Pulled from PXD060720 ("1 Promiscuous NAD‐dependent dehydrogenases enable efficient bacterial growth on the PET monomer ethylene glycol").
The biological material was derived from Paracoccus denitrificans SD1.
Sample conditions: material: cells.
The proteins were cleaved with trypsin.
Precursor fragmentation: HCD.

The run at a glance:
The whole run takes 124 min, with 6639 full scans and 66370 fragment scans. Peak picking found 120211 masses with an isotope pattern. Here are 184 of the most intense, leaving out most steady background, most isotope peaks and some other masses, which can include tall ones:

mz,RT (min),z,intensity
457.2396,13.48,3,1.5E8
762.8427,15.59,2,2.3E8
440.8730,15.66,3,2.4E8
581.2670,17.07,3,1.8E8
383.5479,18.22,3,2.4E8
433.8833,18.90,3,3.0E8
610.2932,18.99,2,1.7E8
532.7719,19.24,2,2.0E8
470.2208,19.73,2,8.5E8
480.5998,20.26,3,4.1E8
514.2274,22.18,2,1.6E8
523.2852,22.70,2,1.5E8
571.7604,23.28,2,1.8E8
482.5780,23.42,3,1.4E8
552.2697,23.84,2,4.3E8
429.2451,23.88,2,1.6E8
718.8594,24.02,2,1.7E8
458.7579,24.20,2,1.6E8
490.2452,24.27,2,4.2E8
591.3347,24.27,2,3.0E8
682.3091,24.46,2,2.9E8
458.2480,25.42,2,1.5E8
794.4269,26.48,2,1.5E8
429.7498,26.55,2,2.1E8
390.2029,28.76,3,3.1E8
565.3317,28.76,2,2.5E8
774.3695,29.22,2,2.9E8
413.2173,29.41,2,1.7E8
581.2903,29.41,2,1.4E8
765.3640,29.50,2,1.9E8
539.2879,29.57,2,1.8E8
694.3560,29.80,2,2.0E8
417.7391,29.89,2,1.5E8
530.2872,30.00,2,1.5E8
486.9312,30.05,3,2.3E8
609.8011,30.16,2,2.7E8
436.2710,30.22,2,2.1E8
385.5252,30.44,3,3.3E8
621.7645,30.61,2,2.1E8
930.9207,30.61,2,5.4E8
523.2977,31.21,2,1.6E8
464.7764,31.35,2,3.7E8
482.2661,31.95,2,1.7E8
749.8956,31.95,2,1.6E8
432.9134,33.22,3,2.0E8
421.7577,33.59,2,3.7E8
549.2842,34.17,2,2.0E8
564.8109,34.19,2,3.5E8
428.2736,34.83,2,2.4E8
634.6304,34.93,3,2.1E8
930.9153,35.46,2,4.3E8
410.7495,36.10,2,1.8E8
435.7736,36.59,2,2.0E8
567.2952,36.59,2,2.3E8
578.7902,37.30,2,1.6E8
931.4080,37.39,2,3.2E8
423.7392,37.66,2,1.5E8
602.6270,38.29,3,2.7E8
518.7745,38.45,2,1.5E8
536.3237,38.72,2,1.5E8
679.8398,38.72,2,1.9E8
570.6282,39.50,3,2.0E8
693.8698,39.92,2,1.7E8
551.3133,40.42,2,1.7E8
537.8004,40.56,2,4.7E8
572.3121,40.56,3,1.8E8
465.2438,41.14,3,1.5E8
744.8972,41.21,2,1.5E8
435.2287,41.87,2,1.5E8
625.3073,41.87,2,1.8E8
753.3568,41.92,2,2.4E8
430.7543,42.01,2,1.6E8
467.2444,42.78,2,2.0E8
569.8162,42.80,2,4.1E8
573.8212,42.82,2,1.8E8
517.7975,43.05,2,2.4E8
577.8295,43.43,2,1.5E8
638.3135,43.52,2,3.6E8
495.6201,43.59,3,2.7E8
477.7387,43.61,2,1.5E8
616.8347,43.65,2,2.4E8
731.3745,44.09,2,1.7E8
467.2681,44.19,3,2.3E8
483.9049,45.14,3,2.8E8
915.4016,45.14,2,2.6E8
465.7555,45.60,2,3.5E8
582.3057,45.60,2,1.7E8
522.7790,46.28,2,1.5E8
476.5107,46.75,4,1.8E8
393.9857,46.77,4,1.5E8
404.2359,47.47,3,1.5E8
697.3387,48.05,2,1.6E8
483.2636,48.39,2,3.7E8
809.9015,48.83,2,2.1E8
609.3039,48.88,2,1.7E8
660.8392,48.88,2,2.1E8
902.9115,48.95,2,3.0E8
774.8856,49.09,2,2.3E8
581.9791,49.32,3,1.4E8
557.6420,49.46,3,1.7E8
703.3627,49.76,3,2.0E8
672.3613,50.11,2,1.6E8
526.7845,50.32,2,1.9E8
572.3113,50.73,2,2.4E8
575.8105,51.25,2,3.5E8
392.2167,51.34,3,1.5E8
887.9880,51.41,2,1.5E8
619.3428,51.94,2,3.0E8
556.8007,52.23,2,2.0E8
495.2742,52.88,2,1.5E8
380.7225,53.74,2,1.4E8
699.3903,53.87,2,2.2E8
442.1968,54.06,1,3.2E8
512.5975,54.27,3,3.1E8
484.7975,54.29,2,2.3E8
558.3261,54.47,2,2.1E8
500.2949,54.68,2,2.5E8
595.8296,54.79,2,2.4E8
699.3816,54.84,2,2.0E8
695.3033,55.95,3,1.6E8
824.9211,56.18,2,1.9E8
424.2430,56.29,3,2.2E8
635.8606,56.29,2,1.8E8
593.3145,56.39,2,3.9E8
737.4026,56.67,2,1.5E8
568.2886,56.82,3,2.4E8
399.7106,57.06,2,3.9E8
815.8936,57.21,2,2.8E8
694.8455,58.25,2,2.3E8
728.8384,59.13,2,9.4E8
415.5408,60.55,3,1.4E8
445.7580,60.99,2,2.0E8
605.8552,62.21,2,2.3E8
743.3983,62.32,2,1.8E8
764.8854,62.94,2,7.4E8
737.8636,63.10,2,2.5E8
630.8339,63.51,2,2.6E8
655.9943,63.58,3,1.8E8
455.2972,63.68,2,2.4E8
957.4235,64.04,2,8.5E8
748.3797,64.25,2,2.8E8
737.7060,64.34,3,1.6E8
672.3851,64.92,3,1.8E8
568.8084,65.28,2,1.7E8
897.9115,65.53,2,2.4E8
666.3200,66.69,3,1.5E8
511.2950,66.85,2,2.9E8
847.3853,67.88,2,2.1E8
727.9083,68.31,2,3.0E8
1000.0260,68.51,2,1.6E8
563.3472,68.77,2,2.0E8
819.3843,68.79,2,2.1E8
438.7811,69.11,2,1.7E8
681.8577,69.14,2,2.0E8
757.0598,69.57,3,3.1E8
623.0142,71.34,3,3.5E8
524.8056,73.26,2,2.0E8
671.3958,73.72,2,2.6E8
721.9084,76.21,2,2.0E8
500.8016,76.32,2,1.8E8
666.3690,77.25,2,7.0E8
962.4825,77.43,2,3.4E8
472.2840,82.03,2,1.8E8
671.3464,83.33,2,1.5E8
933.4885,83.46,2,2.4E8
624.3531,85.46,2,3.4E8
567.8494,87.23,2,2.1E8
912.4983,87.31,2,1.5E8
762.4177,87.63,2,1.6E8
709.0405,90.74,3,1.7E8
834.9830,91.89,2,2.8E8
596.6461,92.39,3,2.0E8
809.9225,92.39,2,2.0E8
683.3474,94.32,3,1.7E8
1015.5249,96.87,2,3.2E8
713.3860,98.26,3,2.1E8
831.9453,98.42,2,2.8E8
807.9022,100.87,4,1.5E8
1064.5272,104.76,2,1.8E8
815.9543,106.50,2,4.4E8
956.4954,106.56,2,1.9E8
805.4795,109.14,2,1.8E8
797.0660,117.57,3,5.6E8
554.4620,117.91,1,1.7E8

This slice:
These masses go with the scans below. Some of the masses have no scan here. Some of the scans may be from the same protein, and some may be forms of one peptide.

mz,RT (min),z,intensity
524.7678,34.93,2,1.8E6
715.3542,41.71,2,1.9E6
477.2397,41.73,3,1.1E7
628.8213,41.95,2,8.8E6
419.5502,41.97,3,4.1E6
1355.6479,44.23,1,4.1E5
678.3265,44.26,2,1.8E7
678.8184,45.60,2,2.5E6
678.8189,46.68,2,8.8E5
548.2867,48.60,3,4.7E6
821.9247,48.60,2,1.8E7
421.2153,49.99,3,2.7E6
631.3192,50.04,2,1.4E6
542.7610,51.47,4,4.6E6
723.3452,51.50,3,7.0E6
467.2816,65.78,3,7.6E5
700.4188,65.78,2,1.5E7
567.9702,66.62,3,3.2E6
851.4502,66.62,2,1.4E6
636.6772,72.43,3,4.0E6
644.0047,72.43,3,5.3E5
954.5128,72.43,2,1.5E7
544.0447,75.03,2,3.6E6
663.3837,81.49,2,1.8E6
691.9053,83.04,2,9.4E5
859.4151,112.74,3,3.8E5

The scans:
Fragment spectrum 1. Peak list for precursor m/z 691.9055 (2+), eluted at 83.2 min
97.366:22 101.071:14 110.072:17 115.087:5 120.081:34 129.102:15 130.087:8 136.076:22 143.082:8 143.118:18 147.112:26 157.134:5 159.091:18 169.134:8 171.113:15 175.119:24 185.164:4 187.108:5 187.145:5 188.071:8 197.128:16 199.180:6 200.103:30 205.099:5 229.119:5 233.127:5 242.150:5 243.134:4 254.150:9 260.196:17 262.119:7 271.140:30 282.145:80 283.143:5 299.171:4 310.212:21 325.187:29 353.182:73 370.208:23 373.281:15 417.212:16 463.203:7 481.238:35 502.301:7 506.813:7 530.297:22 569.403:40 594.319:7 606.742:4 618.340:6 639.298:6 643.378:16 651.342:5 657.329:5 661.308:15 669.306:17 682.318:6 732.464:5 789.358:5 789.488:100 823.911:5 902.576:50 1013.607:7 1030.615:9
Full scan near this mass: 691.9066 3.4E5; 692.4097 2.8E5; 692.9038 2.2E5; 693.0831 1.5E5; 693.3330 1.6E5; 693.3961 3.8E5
Peak annotations: 147.112 y1 | 260.196 y2 | 373.281 y3 | 569.403 y5 | 732.464 y6 | 789.488 y7 | 902.576 y8 | 1030.615 y9 | 282.145 b3 | 353.182 b4 | 481.238 b5 | 594.319 b6 | 651.342 b7 | 129.102 y1-18 | 130.087 y1-17 | 1013.607 y9-17 | 254.150 a3 | 325.187 a4 | 115.087 int(AA-28) | 143.082 int(AA) | 143.118 int(VA-28) | 169.134 int(PV-28) | 171.113 int(VA) | 197.128 int(PV) | 200.103 int(AQ) | 242.150 int(QI) | 271.140 int(AAQ) | 299.171 int(QIG) | 310.212 int(PVI) | 370.208 int(VAAQ) | 417.212 int(GYPV) | 101.071 immonium Q | 136.076 immonium Y
Likeliest peptide: (-17.03)-QVAAQIGYPVIIK
Estimated probability: 99%
Source protein: Biotin carboxylase (Pden_1271, A1B1I2)

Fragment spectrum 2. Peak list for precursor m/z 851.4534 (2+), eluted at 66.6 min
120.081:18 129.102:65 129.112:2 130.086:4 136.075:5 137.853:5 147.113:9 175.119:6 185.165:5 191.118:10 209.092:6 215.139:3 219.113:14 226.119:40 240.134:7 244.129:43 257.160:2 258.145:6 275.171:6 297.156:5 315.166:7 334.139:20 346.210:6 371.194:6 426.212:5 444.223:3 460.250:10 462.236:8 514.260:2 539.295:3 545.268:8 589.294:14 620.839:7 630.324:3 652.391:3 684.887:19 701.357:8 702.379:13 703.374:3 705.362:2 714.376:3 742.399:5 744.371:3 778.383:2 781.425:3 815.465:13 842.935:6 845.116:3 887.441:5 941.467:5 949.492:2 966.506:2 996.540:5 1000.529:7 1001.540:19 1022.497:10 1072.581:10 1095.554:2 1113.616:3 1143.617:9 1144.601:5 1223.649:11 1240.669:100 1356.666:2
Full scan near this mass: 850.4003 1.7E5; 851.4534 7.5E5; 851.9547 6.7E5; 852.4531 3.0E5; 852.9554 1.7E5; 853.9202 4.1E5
Peak annotations: 147.113 y1 | 275.171 y2 | 346.210 y3 | 460.250 y4 | 589.294 y5 | 702.379 y6 | 815.465 y7 | 1001.540 y8 | 1072.581 y9 | 1143.617 y10 | 1240.669 y11 | 620.839 y11^2 | 684.887 y12^2 | 742.399 y13^2 | 219.113 b2 | 334.139 b3 | 462.236 b4 | 630.324 b6 | 701.357 b7 | 887.441 b8 | 444.223 b8^2 | 1000.529 b9 | 1113.616 b10 | 714.376 b13^2 | 129.102 y1-18 | 130.086 y1-17 | 257.160 y2-18 | 258.145 y2-17 | 1223.649 y11-17 | 705.362 b13-18^2 | 191.118 a2 | 842.935 precursor-17^2 | 240.134 int(PAA) | 244.129 int(DK) | 315.166 int(ADK) | 426.212 int(PAAW) | 539.295 int(PAAWL) | 120.081 immonium F
Likeliest peptide: FADKPAAWLLENAQK
Estimated probability: 99%
Source protein: NADPH-dependent FMN reductase (Pden_0330, A1AYV0)

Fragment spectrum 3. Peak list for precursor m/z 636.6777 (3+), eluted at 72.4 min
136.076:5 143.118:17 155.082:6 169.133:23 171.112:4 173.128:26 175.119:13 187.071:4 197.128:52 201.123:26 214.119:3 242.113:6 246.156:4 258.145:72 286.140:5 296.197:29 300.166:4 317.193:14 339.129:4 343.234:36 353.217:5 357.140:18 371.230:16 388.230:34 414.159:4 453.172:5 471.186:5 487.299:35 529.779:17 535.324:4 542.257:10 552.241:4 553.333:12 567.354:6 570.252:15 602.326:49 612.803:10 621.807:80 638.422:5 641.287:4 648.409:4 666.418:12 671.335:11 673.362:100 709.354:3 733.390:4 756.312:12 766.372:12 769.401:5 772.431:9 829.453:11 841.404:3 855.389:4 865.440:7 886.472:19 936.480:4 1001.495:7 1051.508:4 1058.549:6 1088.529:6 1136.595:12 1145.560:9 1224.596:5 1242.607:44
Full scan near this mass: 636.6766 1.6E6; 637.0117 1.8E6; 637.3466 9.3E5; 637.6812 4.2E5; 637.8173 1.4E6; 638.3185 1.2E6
Peak annotations: 175.119 y1 | 246.156 y2 | 317.193 y3 | 388.230 y4 | 487.299 y5 | 602.326 y6 | 673.362 y7 | 772.431 y8 | 829.453 y9 | 886.472 y10 | 1001.495 y11 | 1088.529 y12 | 1145.560 y13 | 1242.607 y14 | 621.807 y14^2 | 671.335 y15^2 | 769.401 y17^2 | 201.123 b2 | 258.145 b3 | 371.230 b4 | 567.354 b6 | 666.418 b7 | 1136.595 b13 | 300.166 y3-17 | 1224.596 y14-18 | 612.803 y14-18^2 | 353.217 b4-18 | 648.409 b7-18 | 173.128 a2 | 343.234 a4 | 638.422 a7 | 143.118 int(LG-28) | 155.082 int(PG) | 169.133 int(PV-28) | 171.112 int(LG) | 187.071 int(AD) | 197.128 int(PV) | 214.119 int(GGV) | 242.113 int(PGS) | 286.140 int(VAD) | 296.197 int(PVV) | 357.140 int(PGSD) | 414.159 int(PGSDG) | 471.186 int(PGSDGG)
Likeliest peptide: SLGIPVVPGSDGGVADVAAAR
Estimated probability: 99%
Source protein: Biotin carboxylase (Pden_1271, A1B1I2)

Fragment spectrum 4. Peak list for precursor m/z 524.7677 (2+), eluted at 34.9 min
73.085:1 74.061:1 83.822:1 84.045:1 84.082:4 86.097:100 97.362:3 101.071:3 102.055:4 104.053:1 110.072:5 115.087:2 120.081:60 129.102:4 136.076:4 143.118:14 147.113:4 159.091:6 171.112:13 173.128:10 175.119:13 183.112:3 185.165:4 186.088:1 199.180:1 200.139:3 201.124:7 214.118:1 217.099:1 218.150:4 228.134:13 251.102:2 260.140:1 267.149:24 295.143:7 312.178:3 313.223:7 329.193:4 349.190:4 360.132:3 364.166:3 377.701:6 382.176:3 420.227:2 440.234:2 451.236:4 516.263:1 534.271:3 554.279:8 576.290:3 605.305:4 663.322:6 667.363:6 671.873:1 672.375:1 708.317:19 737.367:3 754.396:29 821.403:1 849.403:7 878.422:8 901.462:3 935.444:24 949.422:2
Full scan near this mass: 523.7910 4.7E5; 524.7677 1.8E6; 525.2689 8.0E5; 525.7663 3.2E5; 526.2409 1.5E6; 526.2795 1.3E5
Peak annotations: 147.113 y1 | 218.150 y2 | 349.190 y3 | 420.227 y4 | 534.271 y5 | 605.305 y6 | 708.317 y7 | 821.403 y8 | 878.422 y9 | 935.444 y10 | 171.112 b2 | 228.134 b3 | 129.102 y1-18 | 201.124 y2-17 | 143.118 a2 | 200.139 a3 | 186.088 int(AN) | 217.099 int(IC) | 360.132 int(CANA) | 84.082 immonium K-17 | 86.097 immonium L/I | 104.053 immonium M
Likeliest peptide: IGGICANAMAK
Estimated probability: 90%
Source protein: Biotin carboxylase (Pden_1271, A1B1I2)

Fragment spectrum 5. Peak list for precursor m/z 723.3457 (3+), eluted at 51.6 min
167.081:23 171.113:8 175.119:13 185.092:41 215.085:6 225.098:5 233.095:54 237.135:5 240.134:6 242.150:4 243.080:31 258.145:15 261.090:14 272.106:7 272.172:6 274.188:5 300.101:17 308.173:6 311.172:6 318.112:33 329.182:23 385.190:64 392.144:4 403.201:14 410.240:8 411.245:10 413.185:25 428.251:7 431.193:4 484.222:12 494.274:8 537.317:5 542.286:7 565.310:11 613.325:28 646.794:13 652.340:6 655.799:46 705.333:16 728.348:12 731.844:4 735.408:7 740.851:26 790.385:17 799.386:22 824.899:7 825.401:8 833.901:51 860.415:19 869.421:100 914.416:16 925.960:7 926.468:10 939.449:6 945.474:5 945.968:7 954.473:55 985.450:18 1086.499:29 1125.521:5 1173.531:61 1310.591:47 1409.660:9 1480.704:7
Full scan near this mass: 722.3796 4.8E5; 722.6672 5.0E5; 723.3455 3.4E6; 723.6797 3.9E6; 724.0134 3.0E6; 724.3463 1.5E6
Peak annotations: 175.119 y1 | 274.188 y2 | 411.245 y3 | 542.286 y4 | 613.325 y5 | 728.348 y6 | 799.386 y7 | 914.416 y8 | 985.450 y9 | 1086.499 y10 | 1173.531 y11 | 1310.591 y12 | 655.799 y12^2 | 1409.660 y13 | 705.333 y13^2 | 1480.704 y14 | 740.851 y14^2 | 790.385 y15^2 | 833.901 y16^2 | 869.421 y17^2 | 925.960 y18^2 | 954.473 y19^2 | 261.090 b2 | 318.112 b3 | 431.193 b4 | 646.794 y12-18^2 | 731.844 y14-18^2 | 824.899 y16-18^2 | 860.415 y17-18^2 | 945.474 y19-18^2 | 945.968 y19-17^2 | 243.080 b2-18 | 300.101 b3-18 | 413.185 b4-18 | 484.222 b5-18 | 233.095 a2 | 403.201 a4 | 171.113 int(GI) | 225.098 int(HS) | 237.135 int(VH) | 240.134 int(ASV-18) | 242.150 int(GIA) | 258.145 int(ASV) | 308.173 int(AVH) | 329.182 int(GIAS) | 825.401 y16-18^2 iso1 | 926.468 y18^2 iso1
Likeliest peptide: EMGIASVAVHSTADADAMHVR
Estimated probability: 99%
Source protein: Biotin carboxylase (Pden_1271, A1B1I2)

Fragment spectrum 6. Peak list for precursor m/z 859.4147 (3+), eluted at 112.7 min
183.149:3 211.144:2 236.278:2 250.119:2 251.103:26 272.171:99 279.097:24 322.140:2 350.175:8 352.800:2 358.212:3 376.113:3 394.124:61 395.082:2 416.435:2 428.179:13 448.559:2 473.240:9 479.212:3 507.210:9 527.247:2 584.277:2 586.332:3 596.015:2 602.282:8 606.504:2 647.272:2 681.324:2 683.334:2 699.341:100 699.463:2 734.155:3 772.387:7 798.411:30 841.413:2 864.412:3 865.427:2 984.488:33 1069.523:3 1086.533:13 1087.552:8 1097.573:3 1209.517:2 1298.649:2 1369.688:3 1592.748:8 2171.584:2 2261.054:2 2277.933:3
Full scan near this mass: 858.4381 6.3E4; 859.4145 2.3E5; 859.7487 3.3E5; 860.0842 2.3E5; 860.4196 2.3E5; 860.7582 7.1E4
Peak annotations: 272.171 y2 | 699.341 y6 | 350.175 y6^2 | 798.411 y7 | 984.488 y8 | 1097.573 y9 | 1298.649 y11 | 1369.688 y12 | 279.097 b2 | 394.124 b3 | 507.210 b4 | 864.412 b7 | 1592.748 b14 | 584.277 y5-18 | 681.324 y6-18 | 376.113 b3-18 | 251.103 a2 | 479.212 a4 | 183.149 int(LP-28) | 211.144 int(LP) | 358.212 int(PLF) | 428.179 int(PSQD) | 473.240 int(PLFD) | 602.282 int(PLFDE)
Likeliest peptide: DYDLPLFDEVASNLWVPSQDPR
Estimated probability: 99%
Source protein: NADPH-dependent FMN reductase (Pden_0330, A1AYV0)

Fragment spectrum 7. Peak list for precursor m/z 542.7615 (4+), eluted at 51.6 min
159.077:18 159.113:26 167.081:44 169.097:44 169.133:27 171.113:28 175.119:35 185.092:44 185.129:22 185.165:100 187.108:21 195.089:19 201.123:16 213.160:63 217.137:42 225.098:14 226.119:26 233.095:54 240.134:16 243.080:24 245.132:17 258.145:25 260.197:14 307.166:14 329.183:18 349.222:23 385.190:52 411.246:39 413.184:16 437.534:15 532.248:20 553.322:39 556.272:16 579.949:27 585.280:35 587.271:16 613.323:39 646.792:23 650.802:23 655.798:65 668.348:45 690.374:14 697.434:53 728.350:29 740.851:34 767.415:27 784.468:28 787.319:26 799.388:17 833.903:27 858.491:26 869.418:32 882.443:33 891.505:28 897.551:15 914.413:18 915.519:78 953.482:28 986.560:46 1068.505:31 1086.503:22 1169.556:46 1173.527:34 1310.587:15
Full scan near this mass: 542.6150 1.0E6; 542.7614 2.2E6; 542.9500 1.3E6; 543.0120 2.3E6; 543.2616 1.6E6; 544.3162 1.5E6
Same neutral mass as scan 5, at another charge and at about the same time. Recurring here: scan 5's y8, y10, y11, y12, y12^2, y14^2, y16^2 and y17^2.
Peak annotations: 175.119 y1 | 411.246 y3 | 613.323 y5 | 307.166 y5^2 | 728.350 y6 | 799.388 y7 | 914.413 y8 | 1086.503 y10 | 1173.527 y11 | 587.271 y11^2 | 1310.587 y12 | 655.798 y12^2 | 437.534 y12^3 | 740.851 y14^2 | 833.903 y16^2 | 556.272 y16^3 | 869.418 y17^2 | 579.949 y17^3 | 646.792 y12-18^2 | 243.080 b2-18 | 413.184 b4-18 | 233.095 a2 | 240.134 int(ASV-18) | 258.145 int(ASV) | 329.183 int(GIAS)
Likeliest peptide: EMGIASVAVHSTADADAMHVR
Estimated probability: 99%
Source protein: Biotin carboxylase (Pden_1271, A1B1I2)
Likely also present: IVIMTDADVDGAHIR/3 at m/z 542.61, with 213.160 b2 | 553.322 y5 | 668.348 y6 | 767.415 y7 | 882.443 y8 | 953.482 y9 | 1068.505 y10 | 1169.556 y11

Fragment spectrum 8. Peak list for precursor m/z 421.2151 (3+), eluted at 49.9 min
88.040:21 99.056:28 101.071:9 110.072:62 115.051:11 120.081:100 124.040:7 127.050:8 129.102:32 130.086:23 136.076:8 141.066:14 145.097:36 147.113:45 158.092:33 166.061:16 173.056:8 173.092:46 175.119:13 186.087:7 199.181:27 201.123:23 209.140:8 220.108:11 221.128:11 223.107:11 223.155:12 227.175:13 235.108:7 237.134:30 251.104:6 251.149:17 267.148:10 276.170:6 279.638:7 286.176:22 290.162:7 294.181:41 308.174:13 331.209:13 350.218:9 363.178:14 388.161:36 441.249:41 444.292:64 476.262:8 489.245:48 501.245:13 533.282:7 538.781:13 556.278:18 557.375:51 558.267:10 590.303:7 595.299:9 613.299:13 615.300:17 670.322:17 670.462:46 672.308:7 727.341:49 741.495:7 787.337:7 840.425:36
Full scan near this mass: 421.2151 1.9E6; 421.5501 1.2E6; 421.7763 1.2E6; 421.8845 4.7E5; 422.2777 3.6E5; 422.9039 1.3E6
Peak annotations: 147.113 y1 | 294.181 y2 | 441.249 y3 | 221.128 y3^2 | 556.278 y4 | 613.299 y5 | 670.322 y6 | 727.341 y7 | 840.425 y8 | 489.245 y9^2 | 538.781 y10^2 | 186.087 b2 | 558.267 b11^2 | 129.102 y1-18 | 130.086 y1-17 | 276.170 y2-18 | 267.148 b3-18 | 158.092 a2 | 115.051 int(GG) | 173.056 int(GD) | 209.140 int(VH-28) | 223.155 int(HL-28) | 237.134 int(VH) | 251.149 int(HL) | 308.174 int(AVH) | 350.218 int(VHL) | 88.040 immonium D | 110.072 immonium H | 120.081 immonium F
Likeliest peptide: NAVHLGGGDFFK
Estimated probability: 99%
Source protein: NADPH-dependent FMN reductase (Pden_0330, A1AYV0)

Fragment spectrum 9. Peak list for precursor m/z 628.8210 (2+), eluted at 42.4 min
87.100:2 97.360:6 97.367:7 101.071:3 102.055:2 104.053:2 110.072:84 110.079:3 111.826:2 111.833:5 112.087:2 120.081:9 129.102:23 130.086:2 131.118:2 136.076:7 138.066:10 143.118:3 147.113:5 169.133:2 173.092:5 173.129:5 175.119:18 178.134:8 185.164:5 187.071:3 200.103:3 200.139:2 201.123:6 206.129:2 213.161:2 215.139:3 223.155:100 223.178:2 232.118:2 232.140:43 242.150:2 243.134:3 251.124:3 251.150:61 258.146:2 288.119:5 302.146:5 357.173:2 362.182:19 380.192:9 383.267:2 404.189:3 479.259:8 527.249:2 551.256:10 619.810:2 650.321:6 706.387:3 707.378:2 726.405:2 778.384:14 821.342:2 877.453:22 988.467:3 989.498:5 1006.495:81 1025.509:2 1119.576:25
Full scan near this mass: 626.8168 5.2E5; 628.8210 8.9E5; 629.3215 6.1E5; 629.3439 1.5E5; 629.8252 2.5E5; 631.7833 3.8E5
Peak annotations: 175.119 y1 | 232.140 y2 | 404.189 y4 | 551.256 y5 | 650.321 y6 | 778.384 y7 | 877.453 y8 | 1006.495 y9 | 1119.576 y10 | 251.150 b2 | 380.192 b3 | 479.259 b4 | 706.387 b6 | 1025.509 b9 | 362.182 b3-18 | 223.155 a2 | 619.810 precursor-18^2 | 215.139 int(IE-28) | 243.134 int(IE) | 357.173 int(EVQ) | 101.071 immonium Q | 102.055 immonium E | 110.072 immonium H | 112.087 immonium R-17 | 120.081 immonium F
Likeliest peptide: HIEVQVFGDGR
Estimated probability: 99%
Source protein: Biotin carboxylase (Pden_1271, A1B1I2)

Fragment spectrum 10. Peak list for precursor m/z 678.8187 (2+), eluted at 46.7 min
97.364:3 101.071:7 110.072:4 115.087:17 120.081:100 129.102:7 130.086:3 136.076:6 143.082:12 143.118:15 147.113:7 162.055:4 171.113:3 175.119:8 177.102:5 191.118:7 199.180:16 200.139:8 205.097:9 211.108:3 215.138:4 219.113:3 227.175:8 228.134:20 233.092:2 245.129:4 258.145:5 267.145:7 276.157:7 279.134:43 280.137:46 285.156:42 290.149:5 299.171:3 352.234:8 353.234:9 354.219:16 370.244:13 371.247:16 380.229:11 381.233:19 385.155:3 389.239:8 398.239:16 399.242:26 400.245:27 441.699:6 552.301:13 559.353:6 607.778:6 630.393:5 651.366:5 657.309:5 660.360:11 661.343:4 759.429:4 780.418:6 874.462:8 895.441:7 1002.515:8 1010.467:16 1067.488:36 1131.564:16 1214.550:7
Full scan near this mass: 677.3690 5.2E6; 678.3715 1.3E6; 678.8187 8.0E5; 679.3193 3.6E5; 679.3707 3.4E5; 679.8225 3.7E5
Peak annotations: 147.113 y1 | 276.157 y2 | 389.239 y3 | 552.301 y4 | 651.366 y5 | 780.418 y6 | 895.441 y7 | 1010.467 y8 | 1067.488 y9 | 1214.550 y10 | 607.778 y10^2 | 143.082 b2 | 290.149 b3 | 129.102 y1-18 | 130.086 y1-17 | 258.145 y2-18 | 115.087 a2 | 120.081 immonium F | 136.076 immonium Y
Likeliest peptide: AAFGN(+0.98)DEVYIEK
Estimated probability: 99%
Source protein: Biotin carboxylase (Pden_1271, A1B1I2)

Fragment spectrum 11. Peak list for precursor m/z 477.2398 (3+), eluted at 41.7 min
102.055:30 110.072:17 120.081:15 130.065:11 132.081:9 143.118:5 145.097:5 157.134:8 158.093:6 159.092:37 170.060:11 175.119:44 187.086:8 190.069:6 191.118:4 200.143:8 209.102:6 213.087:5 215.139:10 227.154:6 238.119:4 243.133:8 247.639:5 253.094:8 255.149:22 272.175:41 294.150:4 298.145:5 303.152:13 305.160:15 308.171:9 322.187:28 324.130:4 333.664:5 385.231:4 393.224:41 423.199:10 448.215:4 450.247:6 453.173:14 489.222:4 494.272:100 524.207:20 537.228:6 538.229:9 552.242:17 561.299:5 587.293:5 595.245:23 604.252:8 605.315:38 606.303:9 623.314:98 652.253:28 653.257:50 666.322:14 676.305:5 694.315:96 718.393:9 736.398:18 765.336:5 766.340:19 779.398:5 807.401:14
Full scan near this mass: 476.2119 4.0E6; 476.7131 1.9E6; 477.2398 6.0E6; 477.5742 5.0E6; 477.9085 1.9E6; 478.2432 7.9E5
Peak annotations: 175.119 y1 | 322.187 y2 | 393.224 y3 | 494.272 y4 | 247.639 y4^2 | 623.314 y5 | 736.398 y6 | 308.171 b3 | 423.199 b4 | 552.242 b5 | 694.315 b7 | 807.401 b8 | 158.093 y1-17 | 305.160 y2-17 | 303.152 y5-18^2 | 718.393 y6-18 | 676.305 b7-18 | 143.118 a2 | 666.322 a7 | 209.102 int(AH) | 215.139 int(LE-28) | 243.133 int(LE) | 253.094 int(HD) | 324.130 int(AHD) | 453.173 int(AHDE) | 102.055 immonium E | 110.072 immonium H | 120.081 immonium F
Likeliest peptide: VAHDEAALETAFR
Estimated probability: 99%
Source protein: Biotin carboxylase (Pden_1271, A1B1I2)

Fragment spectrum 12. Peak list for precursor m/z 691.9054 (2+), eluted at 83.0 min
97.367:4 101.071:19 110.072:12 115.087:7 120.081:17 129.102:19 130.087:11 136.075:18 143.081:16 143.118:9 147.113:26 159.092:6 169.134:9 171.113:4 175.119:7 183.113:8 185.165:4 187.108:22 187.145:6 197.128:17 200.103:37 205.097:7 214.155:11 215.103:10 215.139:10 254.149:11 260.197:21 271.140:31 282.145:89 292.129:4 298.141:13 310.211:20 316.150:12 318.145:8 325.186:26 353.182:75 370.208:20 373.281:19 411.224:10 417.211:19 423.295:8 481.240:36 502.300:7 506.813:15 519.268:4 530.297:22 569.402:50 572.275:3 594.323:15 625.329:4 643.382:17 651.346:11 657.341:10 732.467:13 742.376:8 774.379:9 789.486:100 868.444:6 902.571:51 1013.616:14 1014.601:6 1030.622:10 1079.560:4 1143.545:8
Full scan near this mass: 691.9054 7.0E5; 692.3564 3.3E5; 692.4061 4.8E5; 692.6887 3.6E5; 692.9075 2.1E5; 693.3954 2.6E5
The same precursor as scan 1 and at about the same time. The peaks in common include that scan's y1, y2, y3, y5, y6, y7, y8 and y9.
Peak annotations: 147.113 y1 | 260.197 y2 | 373.281 y3 | 569.402 y5 | 732.467 y6 | 789.486 y7 | 902.571 y8 | 1030.622 y9 | 282.145 b3 | 353.182 b4 | 481.240 b5 | 594.323 b6 | 651.346 b7 | 129.102 y1-18 | 130.087 y1-17 | 183.113 a2 | 254.149 a3 | 325.186 a4 | 115.087 int(AA-28) | 143.081 int(AA) | 143.118 int(VA-28) | 169.134 int(PV-28) | 171.113 int(VA) | 197.128 int(PV) | 200.103 int(AQ) | 271.140 int(AAQ) | 310.211 int(PVI) | 318.145 int(GYP) | 370.208 int(VAAQ) | 417.211 int(GYPV) | 423.295 int(PVII) | 101.071 immonium Q | 136.075 immonium Y
Likeliest peptide: (-17.03)-QVAAQIGYPVIIK
Estimated probability: 99%
Source protein: Biotin carboxylase (Pden_1271, A1B1I2)

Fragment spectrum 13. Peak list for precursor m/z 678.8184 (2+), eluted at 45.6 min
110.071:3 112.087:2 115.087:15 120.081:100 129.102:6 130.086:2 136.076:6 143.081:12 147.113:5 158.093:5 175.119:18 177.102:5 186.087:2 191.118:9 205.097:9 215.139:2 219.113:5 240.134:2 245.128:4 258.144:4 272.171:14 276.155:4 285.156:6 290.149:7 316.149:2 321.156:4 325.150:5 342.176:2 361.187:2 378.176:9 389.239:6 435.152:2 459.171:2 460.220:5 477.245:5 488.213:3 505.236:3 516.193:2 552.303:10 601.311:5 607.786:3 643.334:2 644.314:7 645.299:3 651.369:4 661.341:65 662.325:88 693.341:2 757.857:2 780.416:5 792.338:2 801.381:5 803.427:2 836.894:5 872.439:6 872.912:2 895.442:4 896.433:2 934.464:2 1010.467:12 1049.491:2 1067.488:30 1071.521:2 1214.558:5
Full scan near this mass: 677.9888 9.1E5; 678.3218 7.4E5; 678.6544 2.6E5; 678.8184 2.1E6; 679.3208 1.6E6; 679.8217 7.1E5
The same precursor as scan 10. The peaks in common include that scan's y4, y5, y6, y7, y8, y9, y10 and y10^2.
Peak annotations: 147.113 y1 | 276.155 y2 | 389.239 y3 | 552.303 y4 | 651.369 y5 | 780.416 y6 | 895.442 y7 | 1010.467 y8 | 1067.488 y9 | 1214.558 y10 | 607.786 y10^2 | 143.081 b2 | 290.149 b3 | 129.102 y1-18 | 130.086 y1-17 | 258.144 y2-18 | 115.087 a2 | 177.102 int(FG-28) | 191.118 int(AF-28) | 205.097 int(FG) | 219.113 int(AF) | 435.152 int(FGN(+0.98)D) | 459.171 int(N(+0.98)DEV) | 120.081 immonium F | 136.076 immonium Y
Likeliest peptide: AAFGN(+0.98)DEVYIEK
Estimated probability: 99%
Source protein: Biotin carboxylase (Pden_1271, A1B1I2)

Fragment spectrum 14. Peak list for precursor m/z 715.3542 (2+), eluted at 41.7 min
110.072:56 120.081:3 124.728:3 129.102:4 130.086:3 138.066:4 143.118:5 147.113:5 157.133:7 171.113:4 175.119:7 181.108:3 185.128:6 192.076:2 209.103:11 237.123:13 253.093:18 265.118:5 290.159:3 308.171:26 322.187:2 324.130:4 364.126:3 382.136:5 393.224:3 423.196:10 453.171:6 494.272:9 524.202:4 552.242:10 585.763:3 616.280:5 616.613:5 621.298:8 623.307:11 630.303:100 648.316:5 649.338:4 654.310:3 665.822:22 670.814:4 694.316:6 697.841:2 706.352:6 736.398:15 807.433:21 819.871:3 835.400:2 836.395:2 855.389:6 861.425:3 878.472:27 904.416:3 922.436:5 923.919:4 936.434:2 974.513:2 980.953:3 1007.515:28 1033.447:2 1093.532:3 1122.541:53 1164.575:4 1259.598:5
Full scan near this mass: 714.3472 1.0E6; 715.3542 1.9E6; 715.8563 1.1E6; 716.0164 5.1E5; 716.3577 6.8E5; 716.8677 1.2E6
The same neutral mass as scan 11, at another charge and at about the same time. Shared peaks include scan 11's b4, b5, b7, y1, y2, y3, y4 and y6.
Peak annotations: 175.119 y1 | 322.187 y2 | 393.224 y3 | 494.272 y4 | 736.398 y6 | 807.433 y7 | 878.472 y8 | 1007.515 y9 | 1122.541 y10 | 1259.598 y11 | 630.303 y11^2 | 665.822 y12^2 | 171.113 b2 | 308.171 b3 | 423.196 b4 | 552.242 b5 | 694.316 b7 | 936.434 b9 | 621.298 y11-18^2 | 290.159 b3-18 | 143.118 a2 | 706.352 precursor-18^2 | 157.133 int(AL-28) | 181.108 int(AH-28) | 185.128 int(AL) | 209.103 int(AH) | 253.093 int(HD) | 324.130 int(AHD) | 364.126 int(HDE-18) | 382.136 int(HDE) | 453.171 int(AHDE) | 110.072 immonium H | 120.081 immonium F
Likeliest peptide: VAHDEAALETAFR
Estimated probability: 99%
Source protein: Biotin carboxylase (Pden_1271, A1B1I2)

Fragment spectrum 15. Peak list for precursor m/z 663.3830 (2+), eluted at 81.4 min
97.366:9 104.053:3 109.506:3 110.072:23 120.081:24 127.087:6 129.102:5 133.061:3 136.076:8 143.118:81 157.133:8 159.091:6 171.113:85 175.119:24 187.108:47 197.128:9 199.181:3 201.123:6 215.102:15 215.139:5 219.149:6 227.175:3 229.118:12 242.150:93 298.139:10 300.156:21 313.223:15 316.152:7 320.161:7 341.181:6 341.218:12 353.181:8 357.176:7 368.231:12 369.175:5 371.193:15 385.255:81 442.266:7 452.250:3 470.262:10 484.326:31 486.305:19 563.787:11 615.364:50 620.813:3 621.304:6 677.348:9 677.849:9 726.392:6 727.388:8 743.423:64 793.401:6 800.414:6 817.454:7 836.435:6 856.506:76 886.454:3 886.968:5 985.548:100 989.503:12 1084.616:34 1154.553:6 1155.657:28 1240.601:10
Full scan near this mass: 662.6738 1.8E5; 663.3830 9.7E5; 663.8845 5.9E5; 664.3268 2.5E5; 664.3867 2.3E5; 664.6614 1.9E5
Peak annotations: 175.119 y1 | 385.255 y3 | 484.326 y4 | 615.364 y5 | 743.423 y6 | 856.506 y7 | 985.548 y8 | 1084.616 y9 | 1155.657 y10 | 171.113 b2 | 242.150 b3 | 341.218 b4 | 470.262 b5 | 368.231 y3-17 | 726.392 y6-17 | 452.250 b5-18 | 143.118 a2 | 313.223 a4 | 442.266 a5 | 197.128 int(VP) | 201.123 int(VE-28) | 229.118 int(VE) | 300.156 int(AVE) | 353.181 int(ELQ-18) | 371.193 int(ELQ) | 104.053 immonium M
Likeliest peptide: GIAVELQMVPLR
Estimated probability: 99%
Source protein: NADPH-dependent FMN reductase (Pden_0330, A1AYV0)

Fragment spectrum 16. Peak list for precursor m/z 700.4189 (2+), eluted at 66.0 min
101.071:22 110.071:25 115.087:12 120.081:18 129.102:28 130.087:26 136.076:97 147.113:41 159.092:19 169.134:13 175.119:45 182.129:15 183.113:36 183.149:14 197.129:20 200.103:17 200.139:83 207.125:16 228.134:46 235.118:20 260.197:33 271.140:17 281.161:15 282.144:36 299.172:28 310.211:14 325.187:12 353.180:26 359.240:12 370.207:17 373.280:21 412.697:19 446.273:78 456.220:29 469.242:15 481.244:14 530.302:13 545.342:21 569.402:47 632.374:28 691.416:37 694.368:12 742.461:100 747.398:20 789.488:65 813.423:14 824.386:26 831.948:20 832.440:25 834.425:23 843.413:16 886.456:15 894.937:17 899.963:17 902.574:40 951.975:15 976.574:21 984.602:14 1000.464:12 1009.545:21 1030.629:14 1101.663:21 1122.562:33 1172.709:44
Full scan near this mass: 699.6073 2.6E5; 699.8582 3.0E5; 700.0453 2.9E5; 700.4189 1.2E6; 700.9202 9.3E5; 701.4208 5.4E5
Compared with scan 1, the neutral mass is about 17.03 Da heavier. The peaks in common include scan 1's y1, y2, y3, y5, y7, y8 and y9. Moved by the same mass: that scan's b3 to 299.172, b4 to 370.207.
Peak annotations: 147.113 y1 | 260.197 y2 | 373.280 y3 | 569.402 y5 | 789.488 y7 | 902.574 y8 | 1030.629 y9 | 1101.663 y10 | 1172.709 y11 | 228.134 b2 | 299.172 b3 | 370.207 b4 | 129.102 y1-18 | 130.087 y1-17 | 281.161 b3-18 | 282.144 b3-17 | 353.180 b4-17 | 481.244 b5-17 | 813.423 b8-18 | 1009.545 b10-18 | 101.071 a1 | 200.139 a2 | 691.416 precursor-18^2 | 169.134 int(PV-28) | 197.129 int(PV) | 200.103 int(AQ) | 271.140 int(AAQ) | 310.211 int(PVI) | 136.076 immonium Y
Likeliest peptide: QVAAQIGYPVIIK
Estimated probability: 99%
Source protein: Biotin carboxylase (Pden_1271, A1B1I2)

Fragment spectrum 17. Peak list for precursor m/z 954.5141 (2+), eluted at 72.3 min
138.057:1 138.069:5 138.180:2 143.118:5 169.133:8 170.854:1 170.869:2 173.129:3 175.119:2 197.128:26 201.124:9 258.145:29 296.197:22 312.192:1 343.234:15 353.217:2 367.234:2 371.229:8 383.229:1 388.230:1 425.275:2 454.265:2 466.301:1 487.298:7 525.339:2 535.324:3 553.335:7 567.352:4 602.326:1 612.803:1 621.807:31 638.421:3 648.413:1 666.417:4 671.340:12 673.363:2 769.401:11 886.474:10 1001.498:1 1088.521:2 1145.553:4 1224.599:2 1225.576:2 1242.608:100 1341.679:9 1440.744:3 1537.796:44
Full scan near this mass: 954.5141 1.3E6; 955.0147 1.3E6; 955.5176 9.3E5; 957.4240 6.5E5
Same neutral mass as scan 3, at another charge and at about the same time. Shared peaks include that scan's y7, y10, y11, y13, y14, y14^2, y15^2 and y17^2.
Peak annotations: 175.119 y1 | 388.230 y4 | 487.298 y5 | 602.326 y6 | 673.363 y7 | 886.474 y10 | 1001.498 y11 | 1145.553 y13 | 1242.608 y14 | 621.807 y14^2 | 1341.679 y15 | 671.340 y15^2 | 1440.744 y16 | 1537.796 y17 | 769.401 y17^2 | 201.124 b2 | 258.145 b3 | 371.229 b4 | 567.352 b6 | 666.417 b7 | 1224.599 y14-18 | 1225.576 y14-17 | 612.803 y14-18^2 | 353.217 b4-18 | 648.413 b7-18 | 173.129 a2 | 343.234 a4 | 638.421 a7 | 169.133 int(PV-28) | 197.128 int(PV) | 296.197 int(PVV) | 367.234 int(GIPV)
Likeliest peptide: SLGIPVVPGSDGGVADVAAAR
Estimated probability: 99%
Source protein: Biotin carboxylase (Pden_1271, A1B1I2)

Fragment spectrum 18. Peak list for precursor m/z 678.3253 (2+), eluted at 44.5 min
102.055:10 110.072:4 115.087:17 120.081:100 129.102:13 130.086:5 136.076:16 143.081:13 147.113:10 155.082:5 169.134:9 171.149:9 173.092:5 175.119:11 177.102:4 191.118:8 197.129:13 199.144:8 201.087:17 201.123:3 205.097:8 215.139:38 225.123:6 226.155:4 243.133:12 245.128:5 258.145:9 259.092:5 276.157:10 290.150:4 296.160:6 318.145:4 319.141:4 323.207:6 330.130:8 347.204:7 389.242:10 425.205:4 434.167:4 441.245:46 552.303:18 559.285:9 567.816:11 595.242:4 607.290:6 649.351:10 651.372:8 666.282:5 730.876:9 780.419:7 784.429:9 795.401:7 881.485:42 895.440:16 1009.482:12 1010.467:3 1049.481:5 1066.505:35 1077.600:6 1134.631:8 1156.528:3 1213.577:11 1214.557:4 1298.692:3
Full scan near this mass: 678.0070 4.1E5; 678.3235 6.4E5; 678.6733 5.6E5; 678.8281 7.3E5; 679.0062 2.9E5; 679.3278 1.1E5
Against scan 13, this peptide measures about 0.99 Da lighter. Shared peaks include that scan's b3, y1, y2, y3, y4, y5, y6 and y7. Moved by the same mass, divided by the ion's charge: scan 13's y8 to 1009.482, y9 to 1066.505, y10 to 1213.577, y10^2 to 607.290.
Peak annotations: 147.113 y1 | 276.157 y2 | 389.242 y3 | 552.303 y4 | 651.372 y5 | 780.419 y6 | 895.440 y7 | 1009.482 y8 | 1066.505 y9 | 1213.577 y10 | 607.290 y10^2 | 143.081 b2 | 290.150 b3 | 129.102 y1-18 | 130.086 y1-17 | 258.145 y2-18 | 1049.481 y9-17 | 115.087 a2 | 177.102 int(FG-28) | 205.097 int(FG) | 215.139 int(IE-28) | 225.123 int(IE-18) | 243.133 int(IE) | 319.141 int(FGN) | 434.167 int(FGND) | 102.055 immonium E | 120.081 immonium F | 136.076 immonium Y
Likeliest peptide: AAFGNDEVYIEK
Estimated probability: 99%
Source protein: Biotin carboxylase (Pden_1271, A1B1I2)

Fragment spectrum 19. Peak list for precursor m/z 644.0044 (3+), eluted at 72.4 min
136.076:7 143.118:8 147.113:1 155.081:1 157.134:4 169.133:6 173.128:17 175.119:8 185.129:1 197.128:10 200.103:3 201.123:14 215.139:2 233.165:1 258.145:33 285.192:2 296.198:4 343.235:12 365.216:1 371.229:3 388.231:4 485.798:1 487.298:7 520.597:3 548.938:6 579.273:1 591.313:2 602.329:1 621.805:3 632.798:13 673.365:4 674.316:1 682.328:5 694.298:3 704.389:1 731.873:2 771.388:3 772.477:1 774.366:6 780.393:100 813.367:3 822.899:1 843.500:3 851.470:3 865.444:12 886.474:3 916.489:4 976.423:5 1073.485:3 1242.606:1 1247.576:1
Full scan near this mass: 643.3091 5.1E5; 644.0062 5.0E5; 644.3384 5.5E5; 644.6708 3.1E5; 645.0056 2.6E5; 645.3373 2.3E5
Compared with scan 17, this peptide measures about 21.98 Da heavier. Shared peaks include that scan's b3, b4, y1, y4, y5, y6, y7 and y10. Shifted by that mass, divided by the ion's charge: scan 17's y14^2 to 632.798, y15^2 to 682.328, y17^2 to 780.393.
Peak annotations: 175.119 y1 | 388.231 y4 | 487.298 y5 | 602.329 y6 | 673.365 y7 | 886.474 y10 | 632.798 y14^2 | 682.328 y15^2 | 731.873 y16^2 | 780.393 y17^2 | 865.444 y19^2 | 201.123 b2 | 258.145 b3 | 371.229 b4 | 771.388 y17-18^2 | 173.128 a2 | 343.235 a4 | 155.081 int(PG) | 169.133 int(PV-28) | 197.128 int(PV) | 296.198 int(PVV)
Likeliest peptide: SLGIPVVPGSDGGVADVAAAR, carrying a sodium ion in place of a proton (+21.982 Da) at an undetermined site
Estimated probability: 90%
Source protein: Biotin carboxylase (Pden_1271, A1B1I2)

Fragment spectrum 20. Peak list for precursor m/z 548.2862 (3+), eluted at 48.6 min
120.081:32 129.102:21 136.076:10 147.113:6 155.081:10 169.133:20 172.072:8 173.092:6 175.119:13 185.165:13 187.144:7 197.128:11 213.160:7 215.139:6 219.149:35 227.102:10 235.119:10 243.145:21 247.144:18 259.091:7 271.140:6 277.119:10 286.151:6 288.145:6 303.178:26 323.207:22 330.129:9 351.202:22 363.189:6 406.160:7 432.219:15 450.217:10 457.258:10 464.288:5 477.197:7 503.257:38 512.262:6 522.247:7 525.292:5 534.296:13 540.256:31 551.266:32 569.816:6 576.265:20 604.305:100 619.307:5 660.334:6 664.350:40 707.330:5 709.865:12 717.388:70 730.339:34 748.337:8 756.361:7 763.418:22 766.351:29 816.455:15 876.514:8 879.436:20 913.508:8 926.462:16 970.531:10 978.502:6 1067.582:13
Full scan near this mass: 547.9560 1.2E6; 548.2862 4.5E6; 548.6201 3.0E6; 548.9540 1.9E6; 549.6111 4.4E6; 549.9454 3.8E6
Peak annotations: 175.119 y1 | 303.178 y2 | 432.219 y3 | 503.257 y4 | 604.305 y5 | 717.388 y6 | 816.455 y7 | 913.508 y8 | 457.258 y8^2 | 970.531 y9 | 1067.582 y10 | 534.296 y10^2 | 569.816 y11^2 | 247.144 b2 | 576.265 b5 | 730.339 b7 | 926.462 b9 | 286.151 y2-17 | 525.292 y10-18^2 | 219.149 a2 | 155.081 int(PG) | 169.133 int(PV-28) | 173.092 int(TA) | 185.165 int(VI-28) | 187.144 int(IT-28) | 197.128 int(PV) | 213.160 int(VI) | 215.139 int(IT) | 259.091 int(EE) | 277.119 int(FE) | 330.129 int(EEA) | 351.202 int(PGPV) | 406.160 int(FEE) | 464.288 int(PGPVI) | 477.197 int(FEEA) | 120.081 immonium F
Likeliest peptide: VFEEAPGPVITAEQR
Estimated probability: 99%
Source protein: Biotin carboxylase (Pden_1271, A1B1I2)
Likely also present: HPAAYPELVITSSEK/3 at m/z 547.95, with 147.113 y1 | 235.119 b2 | 363.189 y3 | 450.217 y4 | 540.256 b5 | 551.266 y5 | 664.350 y6 | 763.418 y7 | 766.351 b7 | 879.436 b8 | 978.502 b9

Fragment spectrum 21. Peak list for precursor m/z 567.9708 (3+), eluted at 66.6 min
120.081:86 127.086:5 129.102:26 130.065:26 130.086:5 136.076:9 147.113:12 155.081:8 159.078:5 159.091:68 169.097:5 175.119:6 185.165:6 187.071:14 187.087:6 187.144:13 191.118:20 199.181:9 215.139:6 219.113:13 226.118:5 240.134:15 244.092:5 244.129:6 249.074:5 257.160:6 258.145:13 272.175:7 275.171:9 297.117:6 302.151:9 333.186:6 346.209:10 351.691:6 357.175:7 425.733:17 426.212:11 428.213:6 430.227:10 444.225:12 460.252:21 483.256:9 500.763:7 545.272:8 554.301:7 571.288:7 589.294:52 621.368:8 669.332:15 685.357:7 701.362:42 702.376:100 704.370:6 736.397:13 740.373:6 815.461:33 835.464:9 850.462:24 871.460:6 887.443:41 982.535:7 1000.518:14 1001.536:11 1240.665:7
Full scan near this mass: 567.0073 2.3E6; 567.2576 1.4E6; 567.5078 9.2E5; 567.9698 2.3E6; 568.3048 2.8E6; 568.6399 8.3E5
The same neutral mass as scan 2, in a different charge state and at about the same time. The peaks in common include that scan's y2, y3, y4, y5, y6, y7, y8 and y11.
Peak annotations: 147.113 y1 | 275.171 y2 | 346.209 y3 | 460.252 y4 | 589.294 y5 | 702.376 y6 | 351.691 y6^2 | 815.461 y7 | 1001.536 y8 | 1240.665 y11 | 219.113 b2 | 701.362 b7 | 887.443 b8 | 444.225 b8^2 | 1000.518 b9 | 500.763 b9^2 | 129.102 y1-18 | 130.086 y1-17 | 257.160 y2-18 | 258.145 y2-17 | 571.288 y5-18 | 685.357 y6-17 | 191.118 a2 | 159.078 int(AD-28) | 169.097 int(PA) | 187.071 int(AD) | 240.134 int(PAA) | 244.092 int(EN) | 244.129 int(DK) | 357.175 int(LEN) | 426.212 int(PAAW) | 428.213 int(LENA) | 120.081 immonium F | 159.091 immonium W
Likeliest peptide: FADKPAAWLLENAQK
Estimated probability: 99%
Source protein: NADPH-dependent FMN reductase (Pden_0330, A1AYV0)
Likely also present: GPFVDAYVLR/2 at m/z 568.81, with 155.081 b2 | 175.119 y1 | 302.151 b3 | 621.368 y5 | 736.397 y6 | 835.464 y7 | 982.535 y8

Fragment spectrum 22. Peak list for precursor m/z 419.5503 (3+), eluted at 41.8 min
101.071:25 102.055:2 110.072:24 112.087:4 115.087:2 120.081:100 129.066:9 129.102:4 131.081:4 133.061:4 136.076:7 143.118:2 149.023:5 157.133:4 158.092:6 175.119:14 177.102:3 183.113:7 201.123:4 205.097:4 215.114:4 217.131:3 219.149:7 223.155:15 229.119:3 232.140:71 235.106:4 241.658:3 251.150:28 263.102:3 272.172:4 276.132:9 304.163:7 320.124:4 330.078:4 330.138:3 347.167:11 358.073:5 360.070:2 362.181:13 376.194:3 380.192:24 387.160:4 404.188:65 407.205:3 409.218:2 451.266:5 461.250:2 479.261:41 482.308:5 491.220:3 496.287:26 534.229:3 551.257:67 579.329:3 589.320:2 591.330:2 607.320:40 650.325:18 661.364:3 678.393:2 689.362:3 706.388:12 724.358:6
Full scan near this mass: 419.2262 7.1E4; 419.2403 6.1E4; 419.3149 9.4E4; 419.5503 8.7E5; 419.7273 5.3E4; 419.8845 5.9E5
The same neutral mass as scan 9, at another charge. The peaks in common include that scan's b3, b4, b6, y1, y2, y4, y5 and y6.
Peak annotations: 175.119 y1 | 232.140 y2 | 347.167 y3 | 404.188 y4 | 551.257 y5 | 276.132 y5^2 | 650.325 y6 | 251.150 b2 | 380.192 b3 | 479.261 b4 | 607.320 b5 | 304.163 b5^2 | 706.388 b6 | 158.092 y1-17 | 215.114 y2-17 | 330.138 y3-17 | 387.160 y4-17 | 534.229 y5-17 | 362.181 b3-18 | 461.250 b4-18 | 689.362 b6-17 | 223.155 a2 | 451.266 a4 | 678.393 a6 | 177.102 int(FG-28) | 201.123 int(EV-28) | 205.097 int(FG) | 229.119 int(EV) | 320.124 int(FGD) | 101.071 immonium Q | 102.055 immonium E | 110.072 immonium H | 112.087 immonium R-17 | 120.081 immonium F
Likeliest peptide: HIEVQVFGDGR
Estimated probability: 99%
Source protein: Biotin carboxylase (Pden_1271, A1B1I2)

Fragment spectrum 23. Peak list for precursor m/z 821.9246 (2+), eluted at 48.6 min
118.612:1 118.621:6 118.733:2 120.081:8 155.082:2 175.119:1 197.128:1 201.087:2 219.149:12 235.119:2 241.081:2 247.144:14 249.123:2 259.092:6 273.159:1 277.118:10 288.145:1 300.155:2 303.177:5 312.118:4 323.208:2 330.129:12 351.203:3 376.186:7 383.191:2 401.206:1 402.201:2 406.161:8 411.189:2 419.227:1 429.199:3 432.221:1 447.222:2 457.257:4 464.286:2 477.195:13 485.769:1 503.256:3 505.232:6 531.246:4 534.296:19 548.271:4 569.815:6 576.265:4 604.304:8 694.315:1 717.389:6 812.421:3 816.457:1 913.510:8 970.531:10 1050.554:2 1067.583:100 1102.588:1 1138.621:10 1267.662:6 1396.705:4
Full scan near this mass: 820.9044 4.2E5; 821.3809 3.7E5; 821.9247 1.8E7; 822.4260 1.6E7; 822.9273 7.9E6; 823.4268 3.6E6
Same neutral mass as scan 20, at another charge and at about the same time. Recurring here: scan 20's y6, y7, y8, y8^2, y9, y10, y10^2 and y11^2.
Peak annotations: 175.119 y1 | 303.177 y2 | 432.221 y3 | 503.256 y4 | 604.304 y5 | 717.389 y6 | 816.457 y7 | 913.510 y8 | 457.257 y8^2 | 970.531 y9 | 485.769 y9^2 | 1067.583 y10 | 534.296 y10^2 | 1138.621 y11 | 569.815 y11^2 | 1267.662 y12 | 1396.705 y13 | 247.144 b2 | 376.186 b3 | 505.232 b4 | 576.265 b5 | 1050.554 y10-17 | 219.149 a2 | 548.271 a5 | 155.082 int(PG) | 197.128 int(PV) | 201.087 int(EA) | 241.081 int(EE-18) | 249.123 int(FE-28) | 259.092 int(EE) | 277.118 int(FE) | 312.118 int(EEA-18) | 330.129 int(EEA) | 351.203 int(PGPV) | 406.161 int(FEE) | 464.286 int(PGPVI) | 477.195 int(FEEA) | 120.081 immonium F
Likeliest peptide: VFEEAPGPVITAEQR
Estimated probability: 99%
Source protein: Biotin carboxylase (Pden_1271, A1B1I2)

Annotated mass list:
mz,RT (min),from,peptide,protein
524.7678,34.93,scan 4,IGGICANAMAK,Biotin carboxylase (A1B1I2)
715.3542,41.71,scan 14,VAHDEAALETAFR,Biotin carboxylase (A1B1I2)
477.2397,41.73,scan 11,VAHDEAALETAFR,Biotin carboxylase (A1B1I2)
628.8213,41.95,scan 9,HIEVQVFGDGR,Biotin carboxylase (A1B1I2)
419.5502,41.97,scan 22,HIEVQVFGDGR,Biotin carboxylase (A1B1I2)
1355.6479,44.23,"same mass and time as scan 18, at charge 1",AAFGNDEVYIEK,Biotin carboxylase (A1B1I2)
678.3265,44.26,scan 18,AAFGNDEVYIEK,Biotin carboxylase (A1B1I2)
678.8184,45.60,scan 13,AAFGN(+0.98)DEVYIEK,Biotin carboxylase (A1B1I2)
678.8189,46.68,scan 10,AAFGN(+0.98)DEVYIEK,Biotin carboxylase (A1B1I2)
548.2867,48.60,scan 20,VFEEAPGPVITAEQR,Biotin carboxylase (A1B1I2)
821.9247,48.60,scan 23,VFEEAPGPVITAEQR,Biotin carboxylase (A1B1I2)
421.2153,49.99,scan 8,NAVHLGGGDFFK,NADPH-dependent FMN reductase (A1AYV0)
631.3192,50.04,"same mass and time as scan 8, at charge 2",NAVHLGGGDFFK,NADPH-dependent FMN reductase (A1AYV0)
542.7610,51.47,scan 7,EMGIASVAVHSTADADAMHVR,Biotin carboxylase (A1B1I2)
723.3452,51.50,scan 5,EMGIASVAVHSTADADAMHVR,Biotin carboxylase (A1B1I2)
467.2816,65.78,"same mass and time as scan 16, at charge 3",QVAAQIGYPVIIK,Biotin carboxylase (A1B1I2)
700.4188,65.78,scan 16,QVAAQIGYPVIIK,Biotin carboxylase (A1B1I2)
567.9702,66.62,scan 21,FADKPAAWLLENAQK,NADPH-dependent FMN reductase (A1AYV0)
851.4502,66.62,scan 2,FADKPAAWLLENAQK,NADPH-dependent FMN reductase (A1AYV0)
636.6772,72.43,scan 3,SLGIPVVPGSDGGVADVAAAR,Biotin carboxylase (A1B1I2)
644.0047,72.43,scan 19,"SLGIPVVPGSDGGVADVAAAR, carrying a sodium ion in place of a proton (+21.982 Da) at an undetermined site",Biotin carboxylase (A1B1I2)
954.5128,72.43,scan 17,SLGIPVVPGSDGGVADVAAAR,Biotin carboxylase (A1B1I2)
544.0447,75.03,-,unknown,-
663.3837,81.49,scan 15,GIAVELQMVPLR,NADPH-dependent FMN reductase (A1AYV0)
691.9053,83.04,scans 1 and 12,(-17.03)-QVAAQIGYPVIIK,Biotin carboxylase (A1B1I2)
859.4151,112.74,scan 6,DYDLPLFDEVASNLWVPSQDPR,NADPH-dependent FMN reductase (A1AYV0)

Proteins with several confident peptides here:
- Scans 1, 3, 4, 5, 7, 9, 10, 11, 12, 13, 14, 16, 17, 18, 19, 20, 22 and 23: 8 peptides of Biotin carboxylase (Pden_1271, A1B1I2). These scans cover residues 23-43, 125-158, 170-182, 190-201, 208-218, 238-252 and 255-265 of its 450 residues.
- Scans 2, 6, 8, 15 and 21: 4 peptides of NADPH-dependent FMN reductase (Pden_0330, A1AYV0). These scans cover residues 19-33, 46-67 and 131-154 of its 197 residues.